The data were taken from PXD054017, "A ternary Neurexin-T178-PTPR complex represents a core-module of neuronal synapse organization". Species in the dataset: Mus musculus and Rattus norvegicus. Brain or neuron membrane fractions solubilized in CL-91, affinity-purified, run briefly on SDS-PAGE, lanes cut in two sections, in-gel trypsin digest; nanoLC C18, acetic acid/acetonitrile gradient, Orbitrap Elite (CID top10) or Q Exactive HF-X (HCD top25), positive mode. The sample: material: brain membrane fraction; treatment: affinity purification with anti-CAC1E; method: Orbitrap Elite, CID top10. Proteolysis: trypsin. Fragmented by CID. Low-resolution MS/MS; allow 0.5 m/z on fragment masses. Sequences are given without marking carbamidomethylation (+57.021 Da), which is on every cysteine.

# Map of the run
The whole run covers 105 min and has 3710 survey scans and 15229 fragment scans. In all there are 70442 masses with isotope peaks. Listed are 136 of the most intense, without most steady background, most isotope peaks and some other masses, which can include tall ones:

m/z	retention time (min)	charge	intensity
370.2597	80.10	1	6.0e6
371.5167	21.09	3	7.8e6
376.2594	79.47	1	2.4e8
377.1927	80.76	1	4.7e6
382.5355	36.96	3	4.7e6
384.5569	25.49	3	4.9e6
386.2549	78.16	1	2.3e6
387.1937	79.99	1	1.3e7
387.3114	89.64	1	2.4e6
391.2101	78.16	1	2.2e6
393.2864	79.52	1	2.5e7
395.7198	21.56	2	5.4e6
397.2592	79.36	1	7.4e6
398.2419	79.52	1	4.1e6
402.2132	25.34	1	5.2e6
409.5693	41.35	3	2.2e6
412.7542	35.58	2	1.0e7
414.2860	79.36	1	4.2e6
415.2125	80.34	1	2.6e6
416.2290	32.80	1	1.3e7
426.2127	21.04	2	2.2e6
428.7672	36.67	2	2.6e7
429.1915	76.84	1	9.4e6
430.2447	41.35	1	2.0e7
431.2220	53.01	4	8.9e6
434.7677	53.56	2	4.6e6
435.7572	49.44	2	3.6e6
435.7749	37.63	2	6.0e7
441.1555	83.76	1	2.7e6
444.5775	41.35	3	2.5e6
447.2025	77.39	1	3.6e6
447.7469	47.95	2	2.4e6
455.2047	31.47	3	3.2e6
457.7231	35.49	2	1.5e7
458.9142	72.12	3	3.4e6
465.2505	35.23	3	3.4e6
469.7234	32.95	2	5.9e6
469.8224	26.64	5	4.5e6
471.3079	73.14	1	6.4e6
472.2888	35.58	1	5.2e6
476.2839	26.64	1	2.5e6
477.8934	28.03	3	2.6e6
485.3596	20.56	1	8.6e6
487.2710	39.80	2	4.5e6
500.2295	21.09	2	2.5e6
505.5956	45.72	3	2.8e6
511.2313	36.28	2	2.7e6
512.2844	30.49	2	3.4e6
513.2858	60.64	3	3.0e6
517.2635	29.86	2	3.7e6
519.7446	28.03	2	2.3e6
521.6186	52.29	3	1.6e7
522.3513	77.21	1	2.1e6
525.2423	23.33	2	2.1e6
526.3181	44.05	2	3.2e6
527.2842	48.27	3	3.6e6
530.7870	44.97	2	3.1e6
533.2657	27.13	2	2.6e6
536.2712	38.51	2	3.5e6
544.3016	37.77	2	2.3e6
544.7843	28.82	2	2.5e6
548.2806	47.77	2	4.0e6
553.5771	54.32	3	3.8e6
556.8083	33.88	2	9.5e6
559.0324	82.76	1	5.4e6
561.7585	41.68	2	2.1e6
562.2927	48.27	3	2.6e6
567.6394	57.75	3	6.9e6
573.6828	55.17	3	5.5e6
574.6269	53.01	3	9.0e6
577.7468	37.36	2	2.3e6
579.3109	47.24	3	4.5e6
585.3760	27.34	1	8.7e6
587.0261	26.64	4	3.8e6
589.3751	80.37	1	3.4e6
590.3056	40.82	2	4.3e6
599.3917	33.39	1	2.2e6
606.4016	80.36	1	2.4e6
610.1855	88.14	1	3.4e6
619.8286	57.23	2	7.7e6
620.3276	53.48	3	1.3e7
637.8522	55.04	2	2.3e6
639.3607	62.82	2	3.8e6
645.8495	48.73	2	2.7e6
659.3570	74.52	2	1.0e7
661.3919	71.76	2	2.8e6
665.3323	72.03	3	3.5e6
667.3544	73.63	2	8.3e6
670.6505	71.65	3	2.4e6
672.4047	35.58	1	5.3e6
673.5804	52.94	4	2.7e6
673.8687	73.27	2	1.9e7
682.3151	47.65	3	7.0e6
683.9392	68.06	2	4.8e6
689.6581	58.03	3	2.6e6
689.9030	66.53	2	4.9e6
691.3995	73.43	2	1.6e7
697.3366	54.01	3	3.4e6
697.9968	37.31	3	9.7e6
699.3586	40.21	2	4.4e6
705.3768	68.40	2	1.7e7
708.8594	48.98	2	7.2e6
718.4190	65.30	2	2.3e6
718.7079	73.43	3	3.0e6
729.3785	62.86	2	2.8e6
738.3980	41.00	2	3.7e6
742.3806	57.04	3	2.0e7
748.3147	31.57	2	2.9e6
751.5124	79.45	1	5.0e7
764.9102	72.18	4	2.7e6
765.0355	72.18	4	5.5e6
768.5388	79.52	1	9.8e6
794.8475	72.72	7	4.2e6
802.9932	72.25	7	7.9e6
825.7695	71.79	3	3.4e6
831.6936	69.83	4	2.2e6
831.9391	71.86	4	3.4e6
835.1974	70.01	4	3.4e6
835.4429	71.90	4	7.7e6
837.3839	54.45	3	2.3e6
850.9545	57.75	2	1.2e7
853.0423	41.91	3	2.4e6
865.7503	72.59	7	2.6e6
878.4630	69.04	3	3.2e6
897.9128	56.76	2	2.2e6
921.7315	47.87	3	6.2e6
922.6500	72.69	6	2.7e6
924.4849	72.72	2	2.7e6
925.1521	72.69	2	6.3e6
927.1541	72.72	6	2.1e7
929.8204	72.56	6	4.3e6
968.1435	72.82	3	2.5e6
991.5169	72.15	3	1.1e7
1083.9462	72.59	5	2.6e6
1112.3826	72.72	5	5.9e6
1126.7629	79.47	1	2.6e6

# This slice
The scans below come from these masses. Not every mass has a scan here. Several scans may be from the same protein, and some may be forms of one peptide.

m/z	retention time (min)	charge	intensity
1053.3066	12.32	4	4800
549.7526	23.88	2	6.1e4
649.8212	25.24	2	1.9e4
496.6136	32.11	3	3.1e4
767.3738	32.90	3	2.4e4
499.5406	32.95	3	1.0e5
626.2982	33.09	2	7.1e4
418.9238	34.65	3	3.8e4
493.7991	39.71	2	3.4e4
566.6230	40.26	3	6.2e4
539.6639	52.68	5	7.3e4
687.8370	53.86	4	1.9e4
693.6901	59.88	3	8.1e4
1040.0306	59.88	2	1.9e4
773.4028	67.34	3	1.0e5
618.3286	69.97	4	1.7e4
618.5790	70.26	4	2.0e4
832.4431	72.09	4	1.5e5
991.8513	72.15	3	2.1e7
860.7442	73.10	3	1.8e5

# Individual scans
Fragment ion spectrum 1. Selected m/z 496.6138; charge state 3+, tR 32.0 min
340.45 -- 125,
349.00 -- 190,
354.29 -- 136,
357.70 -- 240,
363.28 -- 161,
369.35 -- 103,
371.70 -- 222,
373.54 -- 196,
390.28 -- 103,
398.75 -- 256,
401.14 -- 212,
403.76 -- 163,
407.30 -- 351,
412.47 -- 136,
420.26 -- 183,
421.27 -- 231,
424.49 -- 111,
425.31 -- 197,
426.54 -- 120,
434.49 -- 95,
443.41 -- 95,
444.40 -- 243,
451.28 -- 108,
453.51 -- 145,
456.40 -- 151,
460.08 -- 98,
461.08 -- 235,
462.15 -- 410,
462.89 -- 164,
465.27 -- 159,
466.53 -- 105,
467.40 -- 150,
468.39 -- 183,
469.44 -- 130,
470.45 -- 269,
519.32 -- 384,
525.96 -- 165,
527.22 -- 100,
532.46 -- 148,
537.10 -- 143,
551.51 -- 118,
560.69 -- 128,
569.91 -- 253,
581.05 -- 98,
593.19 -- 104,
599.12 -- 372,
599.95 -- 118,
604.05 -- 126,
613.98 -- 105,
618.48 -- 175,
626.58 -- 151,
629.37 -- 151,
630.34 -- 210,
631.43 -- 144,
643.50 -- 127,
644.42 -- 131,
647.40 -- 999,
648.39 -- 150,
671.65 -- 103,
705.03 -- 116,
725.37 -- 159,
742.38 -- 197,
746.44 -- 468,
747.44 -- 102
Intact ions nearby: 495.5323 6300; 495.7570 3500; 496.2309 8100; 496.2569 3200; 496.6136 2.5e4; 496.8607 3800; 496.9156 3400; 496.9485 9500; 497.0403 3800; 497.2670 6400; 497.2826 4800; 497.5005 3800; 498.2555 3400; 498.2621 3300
Rank 1: KKEEQVVQVWSK (confidence 90%)
From: Protein PRRC2C (Prrc2c, Q3TLH4, Mus musculus)
Ions assigned:
y3 420.26
y4 519.32
y5 647.40
y6 746.44
b6 742.38
b6^2 371.70
b7^2 421.27
y5-H2O 629.37
y5+i 648.39
y6+i 747.44

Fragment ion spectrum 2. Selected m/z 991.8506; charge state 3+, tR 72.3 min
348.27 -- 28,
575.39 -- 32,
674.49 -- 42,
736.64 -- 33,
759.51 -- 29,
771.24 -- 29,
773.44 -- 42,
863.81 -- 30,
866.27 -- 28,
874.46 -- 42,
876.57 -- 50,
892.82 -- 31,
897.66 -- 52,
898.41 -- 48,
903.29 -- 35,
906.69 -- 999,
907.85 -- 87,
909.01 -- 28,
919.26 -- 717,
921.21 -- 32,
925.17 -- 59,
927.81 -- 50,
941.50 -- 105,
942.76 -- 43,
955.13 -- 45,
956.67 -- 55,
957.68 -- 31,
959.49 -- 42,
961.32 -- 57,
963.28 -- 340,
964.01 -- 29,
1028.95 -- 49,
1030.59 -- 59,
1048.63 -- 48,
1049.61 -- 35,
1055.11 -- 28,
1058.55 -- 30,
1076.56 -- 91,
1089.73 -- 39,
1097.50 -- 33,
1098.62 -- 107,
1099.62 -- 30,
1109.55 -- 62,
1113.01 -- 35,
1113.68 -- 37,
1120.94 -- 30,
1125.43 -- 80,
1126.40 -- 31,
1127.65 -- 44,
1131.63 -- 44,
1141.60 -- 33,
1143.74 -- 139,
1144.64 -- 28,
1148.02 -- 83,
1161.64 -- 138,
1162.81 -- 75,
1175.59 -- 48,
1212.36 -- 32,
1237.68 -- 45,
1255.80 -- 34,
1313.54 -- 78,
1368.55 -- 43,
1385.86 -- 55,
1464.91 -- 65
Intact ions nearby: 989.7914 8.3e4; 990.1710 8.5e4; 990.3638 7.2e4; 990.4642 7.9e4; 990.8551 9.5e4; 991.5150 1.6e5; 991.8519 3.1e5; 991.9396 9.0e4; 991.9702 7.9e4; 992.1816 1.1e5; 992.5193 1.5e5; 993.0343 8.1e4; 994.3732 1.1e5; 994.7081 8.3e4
Rank 1: no peptide assigned

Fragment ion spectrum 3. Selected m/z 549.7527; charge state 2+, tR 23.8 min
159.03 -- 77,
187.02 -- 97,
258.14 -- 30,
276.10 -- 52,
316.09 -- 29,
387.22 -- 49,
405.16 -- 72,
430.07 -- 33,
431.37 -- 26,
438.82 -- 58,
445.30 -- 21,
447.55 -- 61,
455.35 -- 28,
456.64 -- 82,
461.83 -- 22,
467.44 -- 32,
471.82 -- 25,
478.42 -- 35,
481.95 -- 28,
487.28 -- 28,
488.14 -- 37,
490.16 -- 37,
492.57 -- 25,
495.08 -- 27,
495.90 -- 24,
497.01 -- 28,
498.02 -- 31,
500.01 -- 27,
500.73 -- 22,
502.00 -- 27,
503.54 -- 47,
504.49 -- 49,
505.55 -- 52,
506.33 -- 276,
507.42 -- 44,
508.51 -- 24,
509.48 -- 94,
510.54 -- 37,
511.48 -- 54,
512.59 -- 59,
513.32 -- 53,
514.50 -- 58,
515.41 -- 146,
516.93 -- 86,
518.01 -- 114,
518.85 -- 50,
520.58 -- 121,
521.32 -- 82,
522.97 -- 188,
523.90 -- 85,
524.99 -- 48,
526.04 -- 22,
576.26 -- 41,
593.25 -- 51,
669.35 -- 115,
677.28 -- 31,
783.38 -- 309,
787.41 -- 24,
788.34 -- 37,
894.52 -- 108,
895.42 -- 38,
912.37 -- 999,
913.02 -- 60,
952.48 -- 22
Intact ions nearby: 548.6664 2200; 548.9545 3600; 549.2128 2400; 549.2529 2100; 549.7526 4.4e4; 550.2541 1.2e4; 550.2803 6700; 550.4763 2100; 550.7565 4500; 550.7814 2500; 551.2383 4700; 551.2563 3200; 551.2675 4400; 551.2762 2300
Rank 1: SVENYTEEK (confidence 99%)
From: Protein bicaudal D homolog 1 (Bicd1, Q8BR07, Mus musculus)
Ions assigned:
y2 276.10
y3 405.16
y5 669.35
y6 783.38
y7 912.37
y7^2 456.64
b2 187.02
b3 316.09
b5 593.25
b8 952.48
y2-H2O 258.14
y3-H2O 387.22
y4-H2O 488.14
b5-NH3 576.26
b6-NH3 677.28
a2 159.03
y4 or y8^2 506.33

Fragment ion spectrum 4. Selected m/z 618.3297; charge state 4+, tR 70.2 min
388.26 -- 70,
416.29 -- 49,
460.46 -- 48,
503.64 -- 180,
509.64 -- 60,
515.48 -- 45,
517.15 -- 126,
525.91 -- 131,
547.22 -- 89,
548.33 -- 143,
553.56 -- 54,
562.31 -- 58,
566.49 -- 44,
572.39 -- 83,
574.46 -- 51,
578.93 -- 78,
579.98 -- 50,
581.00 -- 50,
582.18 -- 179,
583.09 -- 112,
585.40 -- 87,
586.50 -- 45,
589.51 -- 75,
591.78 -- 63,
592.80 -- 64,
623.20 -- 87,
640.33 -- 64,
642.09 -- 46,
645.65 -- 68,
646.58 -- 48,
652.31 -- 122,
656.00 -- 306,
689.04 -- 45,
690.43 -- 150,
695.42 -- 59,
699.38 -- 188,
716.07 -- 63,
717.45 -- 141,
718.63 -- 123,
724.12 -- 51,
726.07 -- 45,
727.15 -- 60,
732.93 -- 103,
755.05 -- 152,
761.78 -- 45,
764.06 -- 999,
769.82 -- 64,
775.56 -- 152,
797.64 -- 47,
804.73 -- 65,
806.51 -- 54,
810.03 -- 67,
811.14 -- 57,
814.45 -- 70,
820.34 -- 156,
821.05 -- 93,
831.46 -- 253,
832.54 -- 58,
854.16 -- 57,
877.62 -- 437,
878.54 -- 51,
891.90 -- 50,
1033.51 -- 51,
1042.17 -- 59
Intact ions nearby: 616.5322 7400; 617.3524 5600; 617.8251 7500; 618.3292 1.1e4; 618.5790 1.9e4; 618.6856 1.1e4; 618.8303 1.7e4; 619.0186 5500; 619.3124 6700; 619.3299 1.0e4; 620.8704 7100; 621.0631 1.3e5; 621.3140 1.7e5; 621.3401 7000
Rank 1: KGESLHPVSDLFSELNISEIQK (confidence 98%)
From: Protein bicaudal D homolog 1 (Bicd1, Q8BR07, Mus musculus)
Ions assigned:
y3 388.26
y4 517.15
y6 717.45
y7 831.46
b6 652.31
b10^2 525.91
b11^2 582.18
b12^2 656.00
b14^2 764.06
b16^2 877.62
b16^3 585.40
b17^3 623.20
b19^2 1042.17
b20^3 732.93
b14-H2O^2 755.05
b13-H2O^2 or y18^3 690.43
b13^2 or y6-H2O 699.38
b21^3 or y21-H2O^3 775.56
y7+i 832.54

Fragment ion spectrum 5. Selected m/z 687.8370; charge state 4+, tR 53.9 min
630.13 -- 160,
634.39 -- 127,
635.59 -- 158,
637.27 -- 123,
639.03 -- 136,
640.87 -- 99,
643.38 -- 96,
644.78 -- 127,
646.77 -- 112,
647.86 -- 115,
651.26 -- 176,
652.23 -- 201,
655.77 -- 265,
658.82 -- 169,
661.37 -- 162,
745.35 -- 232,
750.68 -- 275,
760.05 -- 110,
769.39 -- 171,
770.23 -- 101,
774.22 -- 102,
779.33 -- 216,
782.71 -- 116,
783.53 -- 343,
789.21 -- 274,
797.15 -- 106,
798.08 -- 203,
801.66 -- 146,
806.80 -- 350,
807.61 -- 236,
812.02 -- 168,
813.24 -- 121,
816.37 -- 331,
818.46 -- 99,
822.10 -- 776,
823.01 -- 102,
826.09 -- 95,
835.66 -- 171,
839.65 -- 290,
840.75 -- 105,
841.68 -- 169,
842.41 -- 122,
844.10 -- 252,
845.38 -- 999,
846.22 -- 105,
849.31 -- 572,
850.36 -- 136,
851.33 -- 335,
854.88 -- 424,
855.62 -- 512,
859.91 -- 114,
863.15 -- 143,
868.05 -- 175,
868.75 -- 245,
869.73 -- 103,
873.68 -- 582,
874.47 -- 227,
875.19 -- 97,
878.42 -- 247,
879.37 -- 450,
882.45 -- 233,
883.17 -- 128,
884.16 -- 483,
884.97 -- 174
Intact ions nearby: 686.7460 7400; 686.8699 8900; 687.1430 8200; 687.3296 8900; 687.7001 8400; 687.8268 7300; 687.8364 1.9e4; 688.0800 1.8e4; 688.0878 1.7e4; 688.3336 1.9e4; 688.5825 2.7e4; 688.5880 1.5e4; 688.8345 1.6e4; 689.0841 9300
Rank 1: unassigned

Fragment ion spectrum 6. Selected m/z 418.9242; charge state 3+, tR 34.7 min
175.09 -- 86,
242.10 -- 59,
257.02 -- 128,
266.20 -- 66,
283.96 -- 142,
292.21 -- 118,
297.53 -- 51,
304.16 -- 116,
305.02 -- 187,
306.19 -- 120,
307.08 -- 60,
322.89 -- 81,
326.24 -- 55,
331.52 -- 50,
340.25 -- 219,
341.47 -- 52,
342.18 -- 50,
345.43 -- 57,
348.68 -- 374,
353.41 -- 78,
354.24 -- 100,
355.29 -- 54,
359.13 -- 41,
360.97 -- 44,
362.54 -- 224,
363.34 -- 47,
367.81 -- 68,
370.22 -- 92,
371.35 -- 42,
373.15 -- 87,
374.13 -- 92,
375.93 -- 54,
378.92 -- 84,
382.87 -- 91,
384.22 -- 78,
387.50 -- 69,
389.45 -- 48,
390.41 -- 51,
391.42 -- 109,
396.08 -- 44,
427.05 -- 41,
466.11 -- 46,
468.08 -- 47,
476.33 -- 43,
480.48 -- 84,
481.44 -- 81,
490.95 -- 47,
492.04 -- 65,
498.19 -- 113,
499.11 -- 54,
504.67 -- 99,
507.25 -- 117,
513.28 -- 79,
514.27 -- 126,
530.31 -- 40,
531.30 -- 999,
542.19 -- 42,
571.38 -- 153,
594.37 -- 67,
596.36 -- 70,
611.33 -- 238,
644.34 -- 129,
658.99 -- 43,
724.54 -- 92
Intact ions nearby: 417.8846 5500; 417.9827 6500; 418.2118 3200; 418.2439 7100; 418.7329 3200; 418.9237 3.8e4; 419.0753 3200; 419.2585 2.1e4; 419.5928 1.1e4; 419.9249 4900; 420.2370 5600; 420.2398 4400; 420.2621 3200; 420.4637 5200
Rank 1: LKQQLIQVER (confidence 99%)
From: Protein bicaudal D homolog 1 (Bicd1, Q8BR07, Mus musculus)
Ions assigned:
y1 175.09
y2 304.16
y4 531.30
y5 644.34
y5^2 322.89
y8^2 507.25
y9^2 571.38
b2 242.10
b3 370.22
b4 498.19
b5 611.33
b6 724.54
b8^2 476.33
y4-H2O 513.28
y4-NH3 514.27
a3 342.18

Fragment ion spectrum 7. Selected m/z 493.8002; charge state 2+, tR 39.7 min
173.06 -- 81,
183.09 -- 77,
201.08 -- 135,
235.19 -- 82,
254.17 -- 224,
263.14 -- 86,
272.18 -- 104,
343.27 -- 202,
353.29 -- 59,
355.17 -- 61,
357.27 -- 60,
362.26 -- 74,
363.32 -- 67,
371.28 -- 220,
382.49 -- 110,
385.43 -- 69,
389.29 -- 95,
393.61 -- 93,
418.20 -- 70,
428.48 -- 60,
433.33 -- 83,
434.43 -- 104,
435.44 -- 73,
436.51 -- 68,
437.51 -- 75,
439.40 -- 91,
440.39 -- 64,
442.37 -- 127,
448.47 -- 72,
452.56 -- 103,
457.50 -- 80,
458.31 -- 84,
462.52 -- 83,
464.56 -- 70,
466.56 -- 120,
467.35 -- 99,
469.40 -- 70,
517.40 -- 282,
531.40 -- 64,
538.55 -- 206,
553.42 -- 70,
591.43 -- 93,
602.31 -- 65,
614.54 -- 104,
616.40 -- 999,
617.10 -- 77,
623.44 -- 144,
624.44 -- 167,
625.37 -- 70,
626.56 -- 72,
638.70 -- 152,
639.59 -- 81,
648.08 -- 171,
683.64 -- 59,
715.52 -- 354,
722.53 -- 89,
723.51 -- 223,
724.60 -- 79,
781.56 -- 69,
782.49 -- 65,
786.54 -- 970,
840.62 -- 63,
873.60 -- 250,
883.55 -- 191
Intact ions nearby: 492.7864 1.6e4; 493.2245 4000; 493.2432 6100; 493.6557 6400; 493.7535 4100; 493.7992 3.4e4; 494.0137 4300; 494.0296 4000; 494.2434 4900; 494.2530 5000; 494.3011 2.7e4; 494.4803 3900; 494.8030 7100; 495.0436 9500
Rank 1: LSAVVQELK (confidence 99%)
From: Protein bicaudal D homolog 1 (Bicd1, Q8BR07, Mus musculus)
Ions assigned:
y3 389.29
y4 517.40
y5 616.40
y6 715.52
y7 786.54
y8 873.60
b2 201.08
b3 272.18
b4 371.28
b8 840.62
b2-H2O 183.09
b3-H2O 254.17
b4-H2O 353.29
a4 343.27
a5 442.37

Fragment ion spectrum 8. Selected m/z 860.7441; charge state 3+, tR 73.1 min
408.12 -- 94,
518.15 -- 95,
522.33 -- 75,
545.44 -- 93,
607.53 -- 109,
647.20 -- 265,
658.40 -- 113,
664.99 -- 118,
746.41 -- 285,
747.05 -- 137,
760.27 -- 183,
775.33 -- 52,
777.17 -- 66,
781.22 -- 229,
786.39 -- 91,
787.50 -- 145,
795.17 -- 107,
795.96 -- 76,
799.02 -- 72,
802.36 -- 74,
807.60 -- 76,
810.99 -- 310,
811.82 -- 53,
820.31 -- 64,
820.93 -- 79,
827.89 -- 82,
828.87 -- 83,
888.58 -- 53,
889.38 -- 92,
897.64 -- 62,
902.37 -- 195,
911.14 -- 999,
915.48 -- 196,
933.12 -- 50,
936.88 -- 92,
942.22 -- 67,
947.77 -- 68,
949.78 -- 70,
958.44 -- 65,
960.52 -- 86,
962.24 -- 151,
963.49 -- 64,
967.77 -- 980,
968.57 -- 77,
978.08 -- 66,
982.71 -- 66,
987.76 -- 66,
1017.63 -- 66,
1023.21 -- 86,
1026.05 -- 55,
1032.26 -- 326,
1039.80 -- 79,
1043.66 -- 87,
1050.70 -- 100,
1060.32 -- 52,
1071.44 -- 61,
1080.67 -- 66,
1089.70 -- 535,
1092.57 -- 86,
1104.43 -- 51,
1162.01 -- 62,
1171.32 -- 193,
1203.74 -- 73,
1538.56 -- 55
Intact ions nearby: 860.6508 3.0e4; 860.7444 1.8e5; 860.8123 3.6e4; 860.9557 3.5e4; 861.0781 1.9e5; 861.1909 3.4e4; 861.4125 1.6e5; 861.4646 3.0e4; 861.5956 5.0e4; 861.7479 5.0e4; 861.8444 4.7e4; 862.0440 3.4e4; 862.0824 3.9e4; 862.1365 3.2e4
Rank 1: (pyro)-QQYDELEAEYDGLKQELEQLR (confidence 99%)
From: Protein bicaudal D homolog 1 (Bicd1, Q8BR07, Mus musculus)
Ions assigned:
y5 658.40
y6 787.50
y7 915.48
y8 1043.66
y8^2 522.33
y10^2 607.53
y11^2 664.99
y12^2 746.41
y13^2 810.99
y15^2 911.14
y16^2 967.77
y17^2 1032.26
y18^2 1089.70
y19^2 1171.32
y19^3 781.22
b4 518.15
b5 647.20
b6 760.27
b7 889.38
b8 960.52
b16^2 962.24
b20^2 1203.74
y17-H2O^2 1023.21
y18-H2O^2 1080.67
b9-H2O 1071.44
b15-H2O^2 888.58
y4 or b9^2 545.44

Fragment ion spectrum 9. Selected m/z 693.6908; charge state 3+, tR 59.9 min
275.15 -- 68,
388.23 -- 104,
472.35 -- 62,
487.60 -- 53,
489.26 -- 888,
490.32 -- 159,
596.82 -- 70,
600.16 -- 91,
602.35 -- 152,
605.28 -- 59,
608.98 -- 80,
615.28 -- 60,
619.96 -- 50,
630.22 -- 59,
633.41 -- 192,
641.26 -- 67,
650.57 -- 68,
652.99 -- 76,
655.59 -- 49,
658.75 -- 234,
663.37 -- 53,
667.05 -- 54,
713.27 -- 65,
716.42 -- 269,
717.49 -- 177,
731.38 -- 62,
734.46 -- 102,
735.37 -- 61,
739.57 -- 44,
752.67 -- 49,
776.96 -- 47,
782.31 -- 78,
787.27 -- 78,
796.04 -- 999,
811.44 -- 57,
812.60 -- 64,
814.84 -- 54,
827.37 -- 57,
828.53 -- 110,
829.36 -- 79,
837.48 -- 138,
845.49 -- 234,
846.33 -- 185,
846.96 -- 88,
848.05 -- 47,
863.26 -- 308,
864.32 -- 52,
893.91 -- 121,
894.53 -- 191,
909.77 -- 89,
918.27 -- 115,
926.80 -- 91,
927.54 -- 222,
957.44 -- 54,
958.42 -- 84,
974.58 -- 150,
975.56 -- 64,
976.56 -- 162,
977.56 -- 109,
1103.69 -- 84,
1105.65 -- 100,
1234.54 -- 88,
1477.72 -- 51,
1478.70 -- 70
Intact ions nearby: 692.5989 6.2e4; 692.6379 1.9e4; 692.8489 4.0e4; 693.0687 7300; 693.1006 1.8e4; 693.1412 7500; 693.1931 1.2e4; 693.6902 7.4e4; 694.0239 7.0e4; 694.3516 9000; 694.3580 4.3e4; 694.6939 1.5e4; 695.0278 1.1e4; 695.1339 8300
Rank 1: LLQDYTELEEENITLQK (confidence 99%)
From: Protein bicaudal D homolog 1 (Bicd1, Q8BR07, Mus musculus)
Ions assigned:
y2 275.15
y3 388.23
y4 489.26
y5 602.35
y6 716.42
y7 845.49
y8 974.58
y9 1103.69
y15^2 926.80
b5 633.41
b6 734.46
b8 976.56
b9 1105.65
b10 1234.54
b12 1477.72
b12^2 739.57
b13^2 796.04
y4-NH3 472.35
y7-NH3 828.53
b5-H2O 615.28
b14-H2O^2 837.48
b15-H2O^2 893.91
y10^2 or b10-H2O^2 608.98
y14^2 or b7 863.26
y4+i 490.32
b6+i 735.37
y8+i 975.56
b8+i 977.56

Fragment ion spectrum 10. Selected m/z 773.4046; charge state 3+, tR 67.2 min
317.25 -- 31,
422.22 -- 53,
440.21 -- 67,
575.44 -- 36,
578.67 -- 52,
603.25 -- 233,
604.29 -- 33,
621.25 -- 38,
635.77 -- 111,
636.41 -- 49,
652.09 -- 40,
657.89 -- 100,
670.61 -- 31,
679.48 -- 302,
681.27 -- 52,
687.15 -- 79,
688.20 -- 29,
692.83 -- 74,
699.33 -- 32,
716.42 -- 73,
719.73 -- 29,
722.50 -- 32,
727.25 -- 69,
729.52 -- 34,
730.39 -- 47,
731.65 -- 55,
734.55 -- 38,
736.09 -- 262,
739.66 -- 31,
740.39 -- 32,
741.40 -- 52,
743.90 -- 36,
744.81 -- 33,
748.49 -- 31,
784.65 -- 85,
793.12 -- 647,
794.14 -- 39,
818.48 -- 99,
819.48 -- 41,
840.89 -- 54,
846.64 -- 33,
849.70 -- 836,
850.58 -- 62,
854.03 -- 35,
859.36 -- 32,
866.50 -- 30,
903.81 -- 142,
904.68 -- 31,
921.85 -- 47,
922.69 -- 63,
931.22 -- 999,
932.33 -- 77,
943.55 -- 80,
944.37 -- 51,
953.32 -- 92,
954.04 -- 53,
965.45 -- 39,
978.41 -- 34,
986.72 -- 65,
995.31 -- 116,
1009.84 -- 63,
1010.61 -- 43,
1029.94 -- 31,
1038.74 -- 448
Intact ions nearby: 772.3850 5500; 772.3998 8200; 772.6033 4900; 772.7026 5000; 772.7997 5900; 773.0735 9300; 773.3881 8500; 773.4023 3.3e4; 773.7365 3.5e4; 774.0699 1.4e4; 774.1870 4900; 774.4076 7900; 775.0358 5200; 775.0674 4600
Rank 1: ELSQYINLSDSHISISVDGLK (confidence 99%)
From: Protein bicaudal D homolog 1 (Bicd1, Q8BR07, Mus musculus)
Ions assigned:
y3 317.25
y8 818.48
y12^2 635.77
y13^2 679.48
y14^2 736.09
y15^2 793.12
y16^2 849.70
y17^2 931.22
y18^2 995.31
y19^2 1038.74
b5 621.25
y18-H2O^3 657.89
b5-H2O 603.25
y8+i 819.48

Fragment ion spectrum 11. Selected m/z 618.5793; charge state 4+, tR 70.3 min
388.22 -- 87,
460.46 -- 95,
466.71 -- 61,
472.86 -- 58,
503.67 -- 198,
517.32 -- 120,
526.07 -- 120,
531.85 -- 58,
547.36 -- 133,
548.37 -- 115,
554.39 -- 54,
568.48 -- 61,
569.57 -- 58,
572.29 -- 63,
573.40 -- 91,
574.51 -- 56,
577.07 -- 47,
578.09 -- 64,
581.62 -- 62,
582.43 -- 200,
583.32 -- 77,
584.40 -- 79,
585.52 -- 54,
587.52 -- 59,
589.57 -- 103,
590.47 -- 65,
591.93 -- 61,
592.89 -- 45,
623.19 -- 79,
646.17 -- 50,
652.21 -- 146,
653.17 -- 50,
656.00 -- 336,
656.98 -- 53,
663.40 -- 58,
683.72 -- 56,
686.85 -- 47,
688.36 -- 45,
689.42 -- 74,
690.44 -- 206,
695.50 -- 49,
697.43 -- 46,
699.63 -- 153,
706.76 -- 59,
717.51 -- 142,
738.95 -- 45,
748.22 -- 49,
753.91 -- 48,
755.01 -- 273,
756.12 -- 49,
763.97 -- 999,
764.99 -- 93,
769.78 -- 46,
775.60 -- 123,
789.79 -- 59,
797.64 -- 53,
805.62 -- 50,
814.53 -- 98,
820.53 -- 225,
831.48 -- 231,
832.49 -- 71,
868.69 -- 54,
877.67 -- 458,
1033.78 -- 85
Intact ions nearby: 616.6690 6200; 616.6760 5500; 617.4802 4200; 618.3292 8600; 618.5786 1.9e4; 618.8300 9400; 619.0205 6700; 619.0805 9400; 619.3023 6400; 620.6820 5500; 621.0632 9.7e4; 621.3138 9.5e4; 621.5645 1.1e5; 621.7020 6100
Rank 1: KGESLHPVSDLFSELNISEIQK at M+1 (confidence 99%)
From: Protein bicaudal D homolog 1 (Bicd1, Q8BR07, Mus musculus)
Ions assigned:
y3 388.22
y4 517.32
y6 717.51
y7 831.48
b10^2 526.07
b11^2 582.43
b12^2 656.00
b13^2 699.63
b14^2 763.97
b15^3 547.36
b16^2 877.67
y7-NH3 814.53
b11-H2O^2 573.40
b14-H2O^2 755.01
b6 or b18^3 652.21
b13-H2O^2 or y18^3 690.44
b21^3 or y21-H2O^3 775.60
b15^2 or a8 820.53
y7+i 832.49

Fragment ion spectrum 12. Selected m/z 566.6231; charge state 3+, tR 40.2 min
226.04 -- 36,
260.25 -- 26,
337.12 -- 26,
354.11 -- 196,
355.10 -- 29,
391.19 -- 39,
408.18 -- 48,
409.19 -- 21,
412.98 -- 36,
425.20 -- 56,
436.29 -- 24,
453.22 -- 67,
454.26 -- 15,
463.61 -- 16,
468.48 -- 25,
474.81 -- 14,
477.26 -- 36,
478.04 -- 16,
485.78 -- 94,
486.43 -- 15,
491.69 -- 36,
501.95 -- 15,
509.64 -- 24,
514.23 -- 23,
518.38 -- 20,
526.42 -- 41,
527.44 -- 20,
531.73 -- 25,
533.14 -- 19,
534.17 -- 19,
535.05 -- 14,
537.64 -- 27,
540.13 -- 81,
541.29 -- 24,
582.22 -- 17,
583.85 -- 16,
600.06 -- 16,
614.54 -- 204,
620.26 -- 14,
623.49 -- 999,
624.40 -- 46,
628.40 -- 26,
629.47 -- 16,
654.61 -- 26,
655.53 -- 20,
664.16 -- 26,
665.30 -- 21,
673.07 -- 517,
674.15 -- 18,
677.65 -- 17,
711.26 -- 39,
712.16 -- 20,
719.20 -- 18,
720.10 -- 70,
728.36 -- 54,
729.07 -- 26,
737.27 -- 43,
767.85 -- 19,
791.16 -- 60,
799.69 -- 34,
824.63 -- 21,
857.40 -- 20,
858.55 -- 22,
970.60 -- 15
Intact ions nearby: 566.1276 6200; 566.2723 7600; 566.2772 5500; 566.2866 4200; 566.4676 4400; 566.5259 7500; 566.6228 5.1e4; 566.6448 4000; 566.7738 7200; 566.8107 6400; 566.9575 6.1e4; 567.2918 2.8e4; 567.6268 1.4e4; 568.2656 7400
Rank 1: (pyro)-QNQVEYEGLKHEIK (confidence 99%)
From: Protein bicaudal D homolog 1 (Bicd1, Q8BR07, Mus musculus)
Ions assigned:
y2 260.25
y4 526.42
y7 824.63
y7^2 412.98
y8^2 477.26
y10^2 623.49
y11^2 673.07
b2 226.04
b3 354.11
b4 453.22
y10-H2O^2 614.54
y12-H2O^3 485.78
b3-NH3 337.12
b3+i 355.10
b4+i 454.26

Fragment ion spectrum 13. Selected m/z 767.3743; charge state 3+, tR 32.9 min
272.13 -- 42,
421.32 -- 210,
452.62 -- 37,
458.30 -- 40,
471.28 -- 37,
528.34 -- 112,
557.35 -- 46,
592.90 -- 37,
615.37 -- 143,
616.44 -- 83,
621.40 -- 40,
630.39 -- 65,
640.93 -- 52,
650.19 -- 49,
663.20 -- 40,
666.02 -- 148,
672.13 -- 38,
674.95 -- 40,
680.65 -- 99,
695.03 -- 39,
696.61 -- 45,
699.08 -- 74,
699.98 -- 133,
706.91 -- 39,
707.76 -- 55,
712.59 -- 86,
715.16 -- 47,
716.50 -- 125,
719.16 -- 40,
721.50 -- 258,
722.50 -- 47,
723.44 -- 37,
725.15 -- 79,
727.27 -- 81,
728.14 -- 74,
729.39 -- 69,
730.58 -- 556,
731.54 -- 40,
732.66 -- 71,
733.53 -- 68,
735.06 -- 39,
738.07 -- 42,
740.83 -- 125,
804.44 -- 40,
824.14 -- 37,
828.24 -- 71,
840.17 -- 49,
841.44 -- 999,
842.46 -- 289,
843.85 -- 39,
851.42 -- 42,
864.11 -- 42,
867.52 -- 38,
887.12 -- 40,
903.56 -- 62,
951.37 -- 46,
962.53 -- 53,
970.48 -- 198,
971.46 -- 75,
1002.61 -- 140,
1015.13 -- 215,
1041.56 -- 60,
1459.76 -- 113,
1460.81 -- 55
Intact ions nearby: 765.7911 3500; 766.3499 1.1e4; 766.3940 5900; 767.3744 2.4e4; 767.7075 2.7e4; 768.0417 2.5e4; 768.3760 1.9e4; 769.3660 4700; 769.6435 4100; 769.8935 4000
Rank 1: SEKETTQVVQEAEPESGAQPR (confidence 99%)
From: Protein PRRC2C (Prrc2c, Q3TLH4, Mus musculus)
Ions assigned:
y2 272.13
y4 471.28
y5 528.34
y6 615.37
y8 841.44
y8^2 421.32
y9 970.48
y10 1041.56
b7 804.44
b8 903.56
b9 1002.61
b11^2 630.39
b12^2 666.02
b13 1459.76
b13^2 730.58
b16^2 887.12
b19^2 1015.13
b13-H2O^2 721.50
y8+i 842.46
y9+i 971.46
b13+i 1460.81

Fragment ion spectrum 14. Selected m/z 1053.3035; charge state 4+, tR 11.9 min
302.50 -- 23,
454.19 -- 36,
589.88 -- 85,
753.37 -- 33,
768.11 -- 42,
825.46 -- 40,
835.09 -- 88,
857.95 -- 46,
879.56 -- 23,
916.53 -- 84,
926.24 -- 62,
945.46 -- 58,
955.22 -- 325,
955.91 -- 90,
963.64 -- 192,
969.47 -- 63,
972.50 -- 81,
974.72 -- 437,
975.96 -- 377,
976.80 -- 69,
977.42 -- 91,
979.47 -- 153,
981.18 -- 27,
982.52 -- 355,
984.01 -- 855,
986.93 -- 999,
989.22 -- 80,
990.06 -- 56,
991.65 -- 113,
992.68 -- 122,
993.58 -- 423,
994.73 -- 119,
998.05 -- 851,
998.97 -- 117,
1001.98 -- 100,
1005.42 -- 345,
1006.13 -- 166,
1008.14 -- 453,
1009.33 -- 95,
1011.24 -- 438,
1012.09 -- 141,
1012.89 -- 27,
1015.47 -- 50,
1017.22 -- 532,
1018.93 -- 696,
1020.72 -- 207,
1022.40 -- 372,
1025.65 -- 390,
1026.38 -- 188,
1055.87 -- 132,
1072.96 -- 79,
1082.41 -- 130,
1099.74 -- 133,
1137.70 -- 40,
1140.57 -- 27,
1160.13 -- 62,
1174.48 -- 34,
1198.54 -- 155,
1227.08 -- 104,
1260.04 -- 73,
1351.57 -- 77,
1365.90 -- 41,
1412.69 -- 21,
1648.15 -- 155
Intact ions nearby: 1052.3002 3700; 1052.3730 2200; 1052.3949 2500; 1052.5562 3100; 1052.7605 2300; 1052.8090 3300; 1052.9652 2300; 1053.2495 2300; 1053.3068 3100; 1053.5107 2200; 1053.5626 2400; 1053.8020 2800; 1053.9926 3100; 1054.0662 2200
Rank 1: none found

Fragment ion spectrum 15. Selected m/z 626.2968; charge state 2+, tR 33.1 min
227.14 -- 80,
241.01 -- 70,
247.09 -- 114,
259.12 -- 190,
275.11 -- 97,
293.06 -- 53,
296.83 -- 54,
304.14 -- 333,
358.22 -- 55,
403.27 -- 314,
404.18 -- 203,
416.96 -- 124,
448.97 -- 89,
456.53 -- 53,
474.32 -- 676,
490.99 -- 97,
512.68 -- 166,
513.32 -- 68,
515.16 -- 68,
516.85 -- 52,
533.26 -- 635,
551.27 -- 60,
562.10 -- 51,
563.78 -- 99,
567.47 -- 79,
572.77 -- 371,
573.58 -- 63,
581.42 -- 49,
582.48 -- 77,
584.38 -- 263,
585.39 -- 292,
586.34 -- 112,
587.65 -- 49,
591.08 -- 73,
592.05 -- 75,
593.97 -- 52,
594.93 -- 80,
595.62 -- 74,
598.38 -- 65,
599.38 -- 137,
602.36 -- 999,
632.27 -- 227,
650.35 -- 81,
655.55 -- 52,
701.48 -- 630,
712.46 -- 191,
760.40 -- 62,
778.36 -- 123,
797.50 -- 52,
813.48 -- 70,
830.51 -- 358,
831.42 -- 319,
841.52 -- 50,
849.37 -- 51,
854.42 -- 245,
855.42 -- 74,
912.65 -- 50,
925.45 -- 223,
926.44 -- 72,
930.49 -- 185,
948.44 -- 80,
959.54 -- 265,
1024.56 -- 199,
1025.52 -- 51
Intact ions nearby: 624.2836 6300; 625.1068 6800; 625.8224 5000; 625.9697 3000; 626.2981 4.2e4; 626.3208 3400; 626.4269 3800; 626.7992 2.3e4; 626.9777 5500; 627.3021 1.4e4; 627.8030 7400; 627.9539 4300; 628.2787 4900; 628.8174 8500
Rank 1: EYEEVQAVER (confidence 99%)
From: Isoform 8 of SH3 and multiple ankyrin repeat domains protein 3 (Shank3, Q4ACU6-9, Mus musculus) (or a close relative)
Ions assigned:
y2 304.14
y3 403.27
y4 474.32
y5 602.36
y6 701.48
y7 830.51
y8 959.54
b2 293.06
b4 551.27
b5 650.35
b6 778.36
b7 849.37
b8 948.44
y5-H2O 584.38
y5-NH3 585.39
y7-NH3 813.48
b2-H2O 275.11
b4-H2O 533.26
b5-H2O 632.27
b6-H2O 760.40
b8-H2O 930.49
y5-NH3+i 586.34

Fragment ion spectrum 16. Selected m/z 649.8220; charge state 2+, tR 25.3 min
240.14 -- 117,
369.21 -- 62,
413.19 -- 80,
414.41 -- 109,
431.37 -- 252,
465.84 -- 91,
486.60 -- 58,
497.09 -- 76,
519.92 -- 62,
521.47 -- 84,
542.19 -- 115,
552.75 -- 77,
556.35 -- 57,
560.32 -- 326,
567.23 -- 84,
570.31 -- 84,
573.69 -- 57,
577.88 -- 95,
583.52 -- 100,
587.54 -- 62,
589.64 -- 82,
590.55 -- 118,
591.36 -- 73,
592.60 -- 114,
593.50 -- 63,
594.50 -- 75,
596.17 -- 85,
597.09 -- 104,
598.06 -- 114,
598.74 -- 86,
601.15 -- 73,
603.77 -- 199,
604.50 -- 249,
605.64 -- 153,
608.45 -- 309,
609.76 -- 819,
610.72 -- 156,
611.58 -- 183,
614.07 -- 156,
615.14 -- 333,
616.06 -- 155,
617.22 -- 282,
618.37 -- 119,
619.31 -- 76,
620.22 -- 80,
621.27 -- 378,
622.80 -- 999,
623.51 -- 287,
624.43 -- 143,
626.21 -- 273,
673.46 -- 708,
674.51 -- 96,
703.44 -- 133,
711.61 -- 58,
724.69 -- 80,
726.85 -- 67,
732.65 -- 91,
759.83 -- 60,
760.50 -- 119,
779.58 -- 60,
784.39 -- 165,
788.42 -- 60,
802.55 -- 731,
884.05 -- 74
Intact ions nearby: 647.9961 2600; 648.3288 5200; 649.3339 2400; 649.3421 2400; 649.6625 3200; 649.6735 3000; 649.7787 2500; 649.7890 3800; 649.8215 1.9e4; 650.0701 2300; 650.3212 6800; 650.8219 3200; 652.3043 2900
Rank 1: (pyro)-QQEKELEQQR (confidence 99%)
From: Protein PRRC2C (Prrc2c, Q3TLH4, Mus musculus)
Ions assigned:
y3 431.37
y4 560.32
y5 673.46
y6 802.55
y7^2 465.84
y9^2 594.50
b2 240.14
b3 369.21
b5 626.21
b5-H2O 608.45
y5+i 674.51

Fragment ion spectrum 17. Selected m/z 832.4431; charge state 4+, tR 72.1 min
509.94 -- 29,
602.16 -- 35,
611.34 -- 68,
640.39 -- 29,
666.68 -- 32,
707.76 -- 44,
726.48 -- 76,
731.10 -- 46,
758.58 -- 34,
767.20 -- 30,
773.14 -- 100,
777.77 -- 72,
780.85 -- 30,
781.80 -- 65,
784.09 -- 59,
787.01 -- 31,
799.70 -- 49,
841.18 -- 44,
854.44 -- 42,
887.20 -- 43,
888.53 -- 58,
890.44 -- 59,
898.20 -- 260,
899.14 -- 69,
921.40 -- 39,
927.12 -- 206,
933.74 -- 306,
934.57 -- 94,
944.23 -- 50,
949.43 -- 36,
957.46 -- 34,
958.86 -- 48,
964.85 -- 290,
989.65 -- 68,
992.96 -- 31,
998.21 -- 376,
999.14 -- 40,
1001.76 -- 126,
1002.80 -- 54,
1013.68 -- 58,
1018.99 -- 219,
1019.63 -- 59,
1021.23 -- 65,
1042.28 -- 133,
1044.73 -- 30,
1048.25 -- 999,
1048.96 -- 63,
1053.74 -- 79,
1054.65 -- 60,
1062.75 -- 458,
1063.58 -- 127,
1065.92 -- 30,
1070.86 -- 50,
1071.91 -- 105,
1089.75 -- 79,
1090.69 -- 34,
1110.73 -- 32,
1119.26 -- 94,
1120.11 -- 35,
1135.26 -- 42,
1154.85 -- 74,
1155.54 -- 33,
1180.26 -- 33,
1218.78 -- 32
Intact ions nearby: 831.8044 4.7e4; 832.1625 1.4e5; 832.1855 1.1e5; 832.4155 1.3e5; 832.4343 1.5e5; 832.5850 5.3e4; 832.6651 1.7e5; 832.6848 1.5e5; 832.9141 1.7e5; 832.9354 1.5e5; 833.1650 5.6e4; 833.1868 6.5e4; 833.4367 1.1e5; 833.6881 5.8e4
Rank 1: none found

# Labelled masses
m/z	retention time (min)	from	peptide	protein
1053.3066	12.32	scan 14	not assigned	-
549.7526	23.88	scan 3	SVENYTEEK	Bicd1
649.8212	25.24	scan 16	(pyro)-QQEKELEQQR	Prrc2c
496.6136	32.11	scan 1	KKEEQVVQVWSK	Prrc2c
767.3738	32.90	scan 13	SEKETTQVVQEAEPESGAQPR	Prrc2c
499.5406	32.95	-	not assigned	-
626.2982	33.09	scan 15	EYEEVQAVER	Shank3 (or a close relative)
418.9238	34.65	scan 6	LKQQLIQVER	Bicd1
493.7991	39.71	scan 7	LSAVVQELK	Bicd1
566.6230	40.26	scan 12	(pyro)-QNQVEYEGLKHEIK	Bicd1
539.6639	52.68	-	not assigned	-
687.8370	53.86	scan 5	not assigned	-
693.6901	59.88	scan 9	LLQDYTELEEENITLQK	Bicd1
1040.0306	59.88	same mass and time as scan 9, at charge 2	LLQDYTELEEENITLQK	Bicd1
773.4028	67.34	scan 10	ELSQYINLSDSHISISVDGLK	Bicd1
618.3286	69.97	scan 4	KGESLHPVSDLFSELNISEIQK	Bicd1
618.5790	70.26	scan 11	KGESLHPVSDLFSELNISEIQK at M+1	Bicd1
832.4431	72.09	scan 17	not assigned	-
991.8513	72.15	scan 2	not assigned	-
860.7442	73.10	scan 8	(pyro)-QQYDELEAEYDGLKQELEQLR	Bicd1

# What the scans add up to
- Scans 1, 13 and 16: 3 peptides of Protein PRRC2C (Prrc2c, Q3TLH4, Mus musculus). These scans cover residues 541-550, 613-633 and 1673-1684 of its 2846 residues.
- Scans 3, 4, 6, 7, 8, 9, 10, 11 and 12: 8 peptides of Protein bicaudal D homolog 1 (Bicd1, Q8BR07, Mus musculus). These scans cover residues 50-70, 133-141, 168-184, 191-204, 251-271, 307-338 and 444-452 of its 835 residues.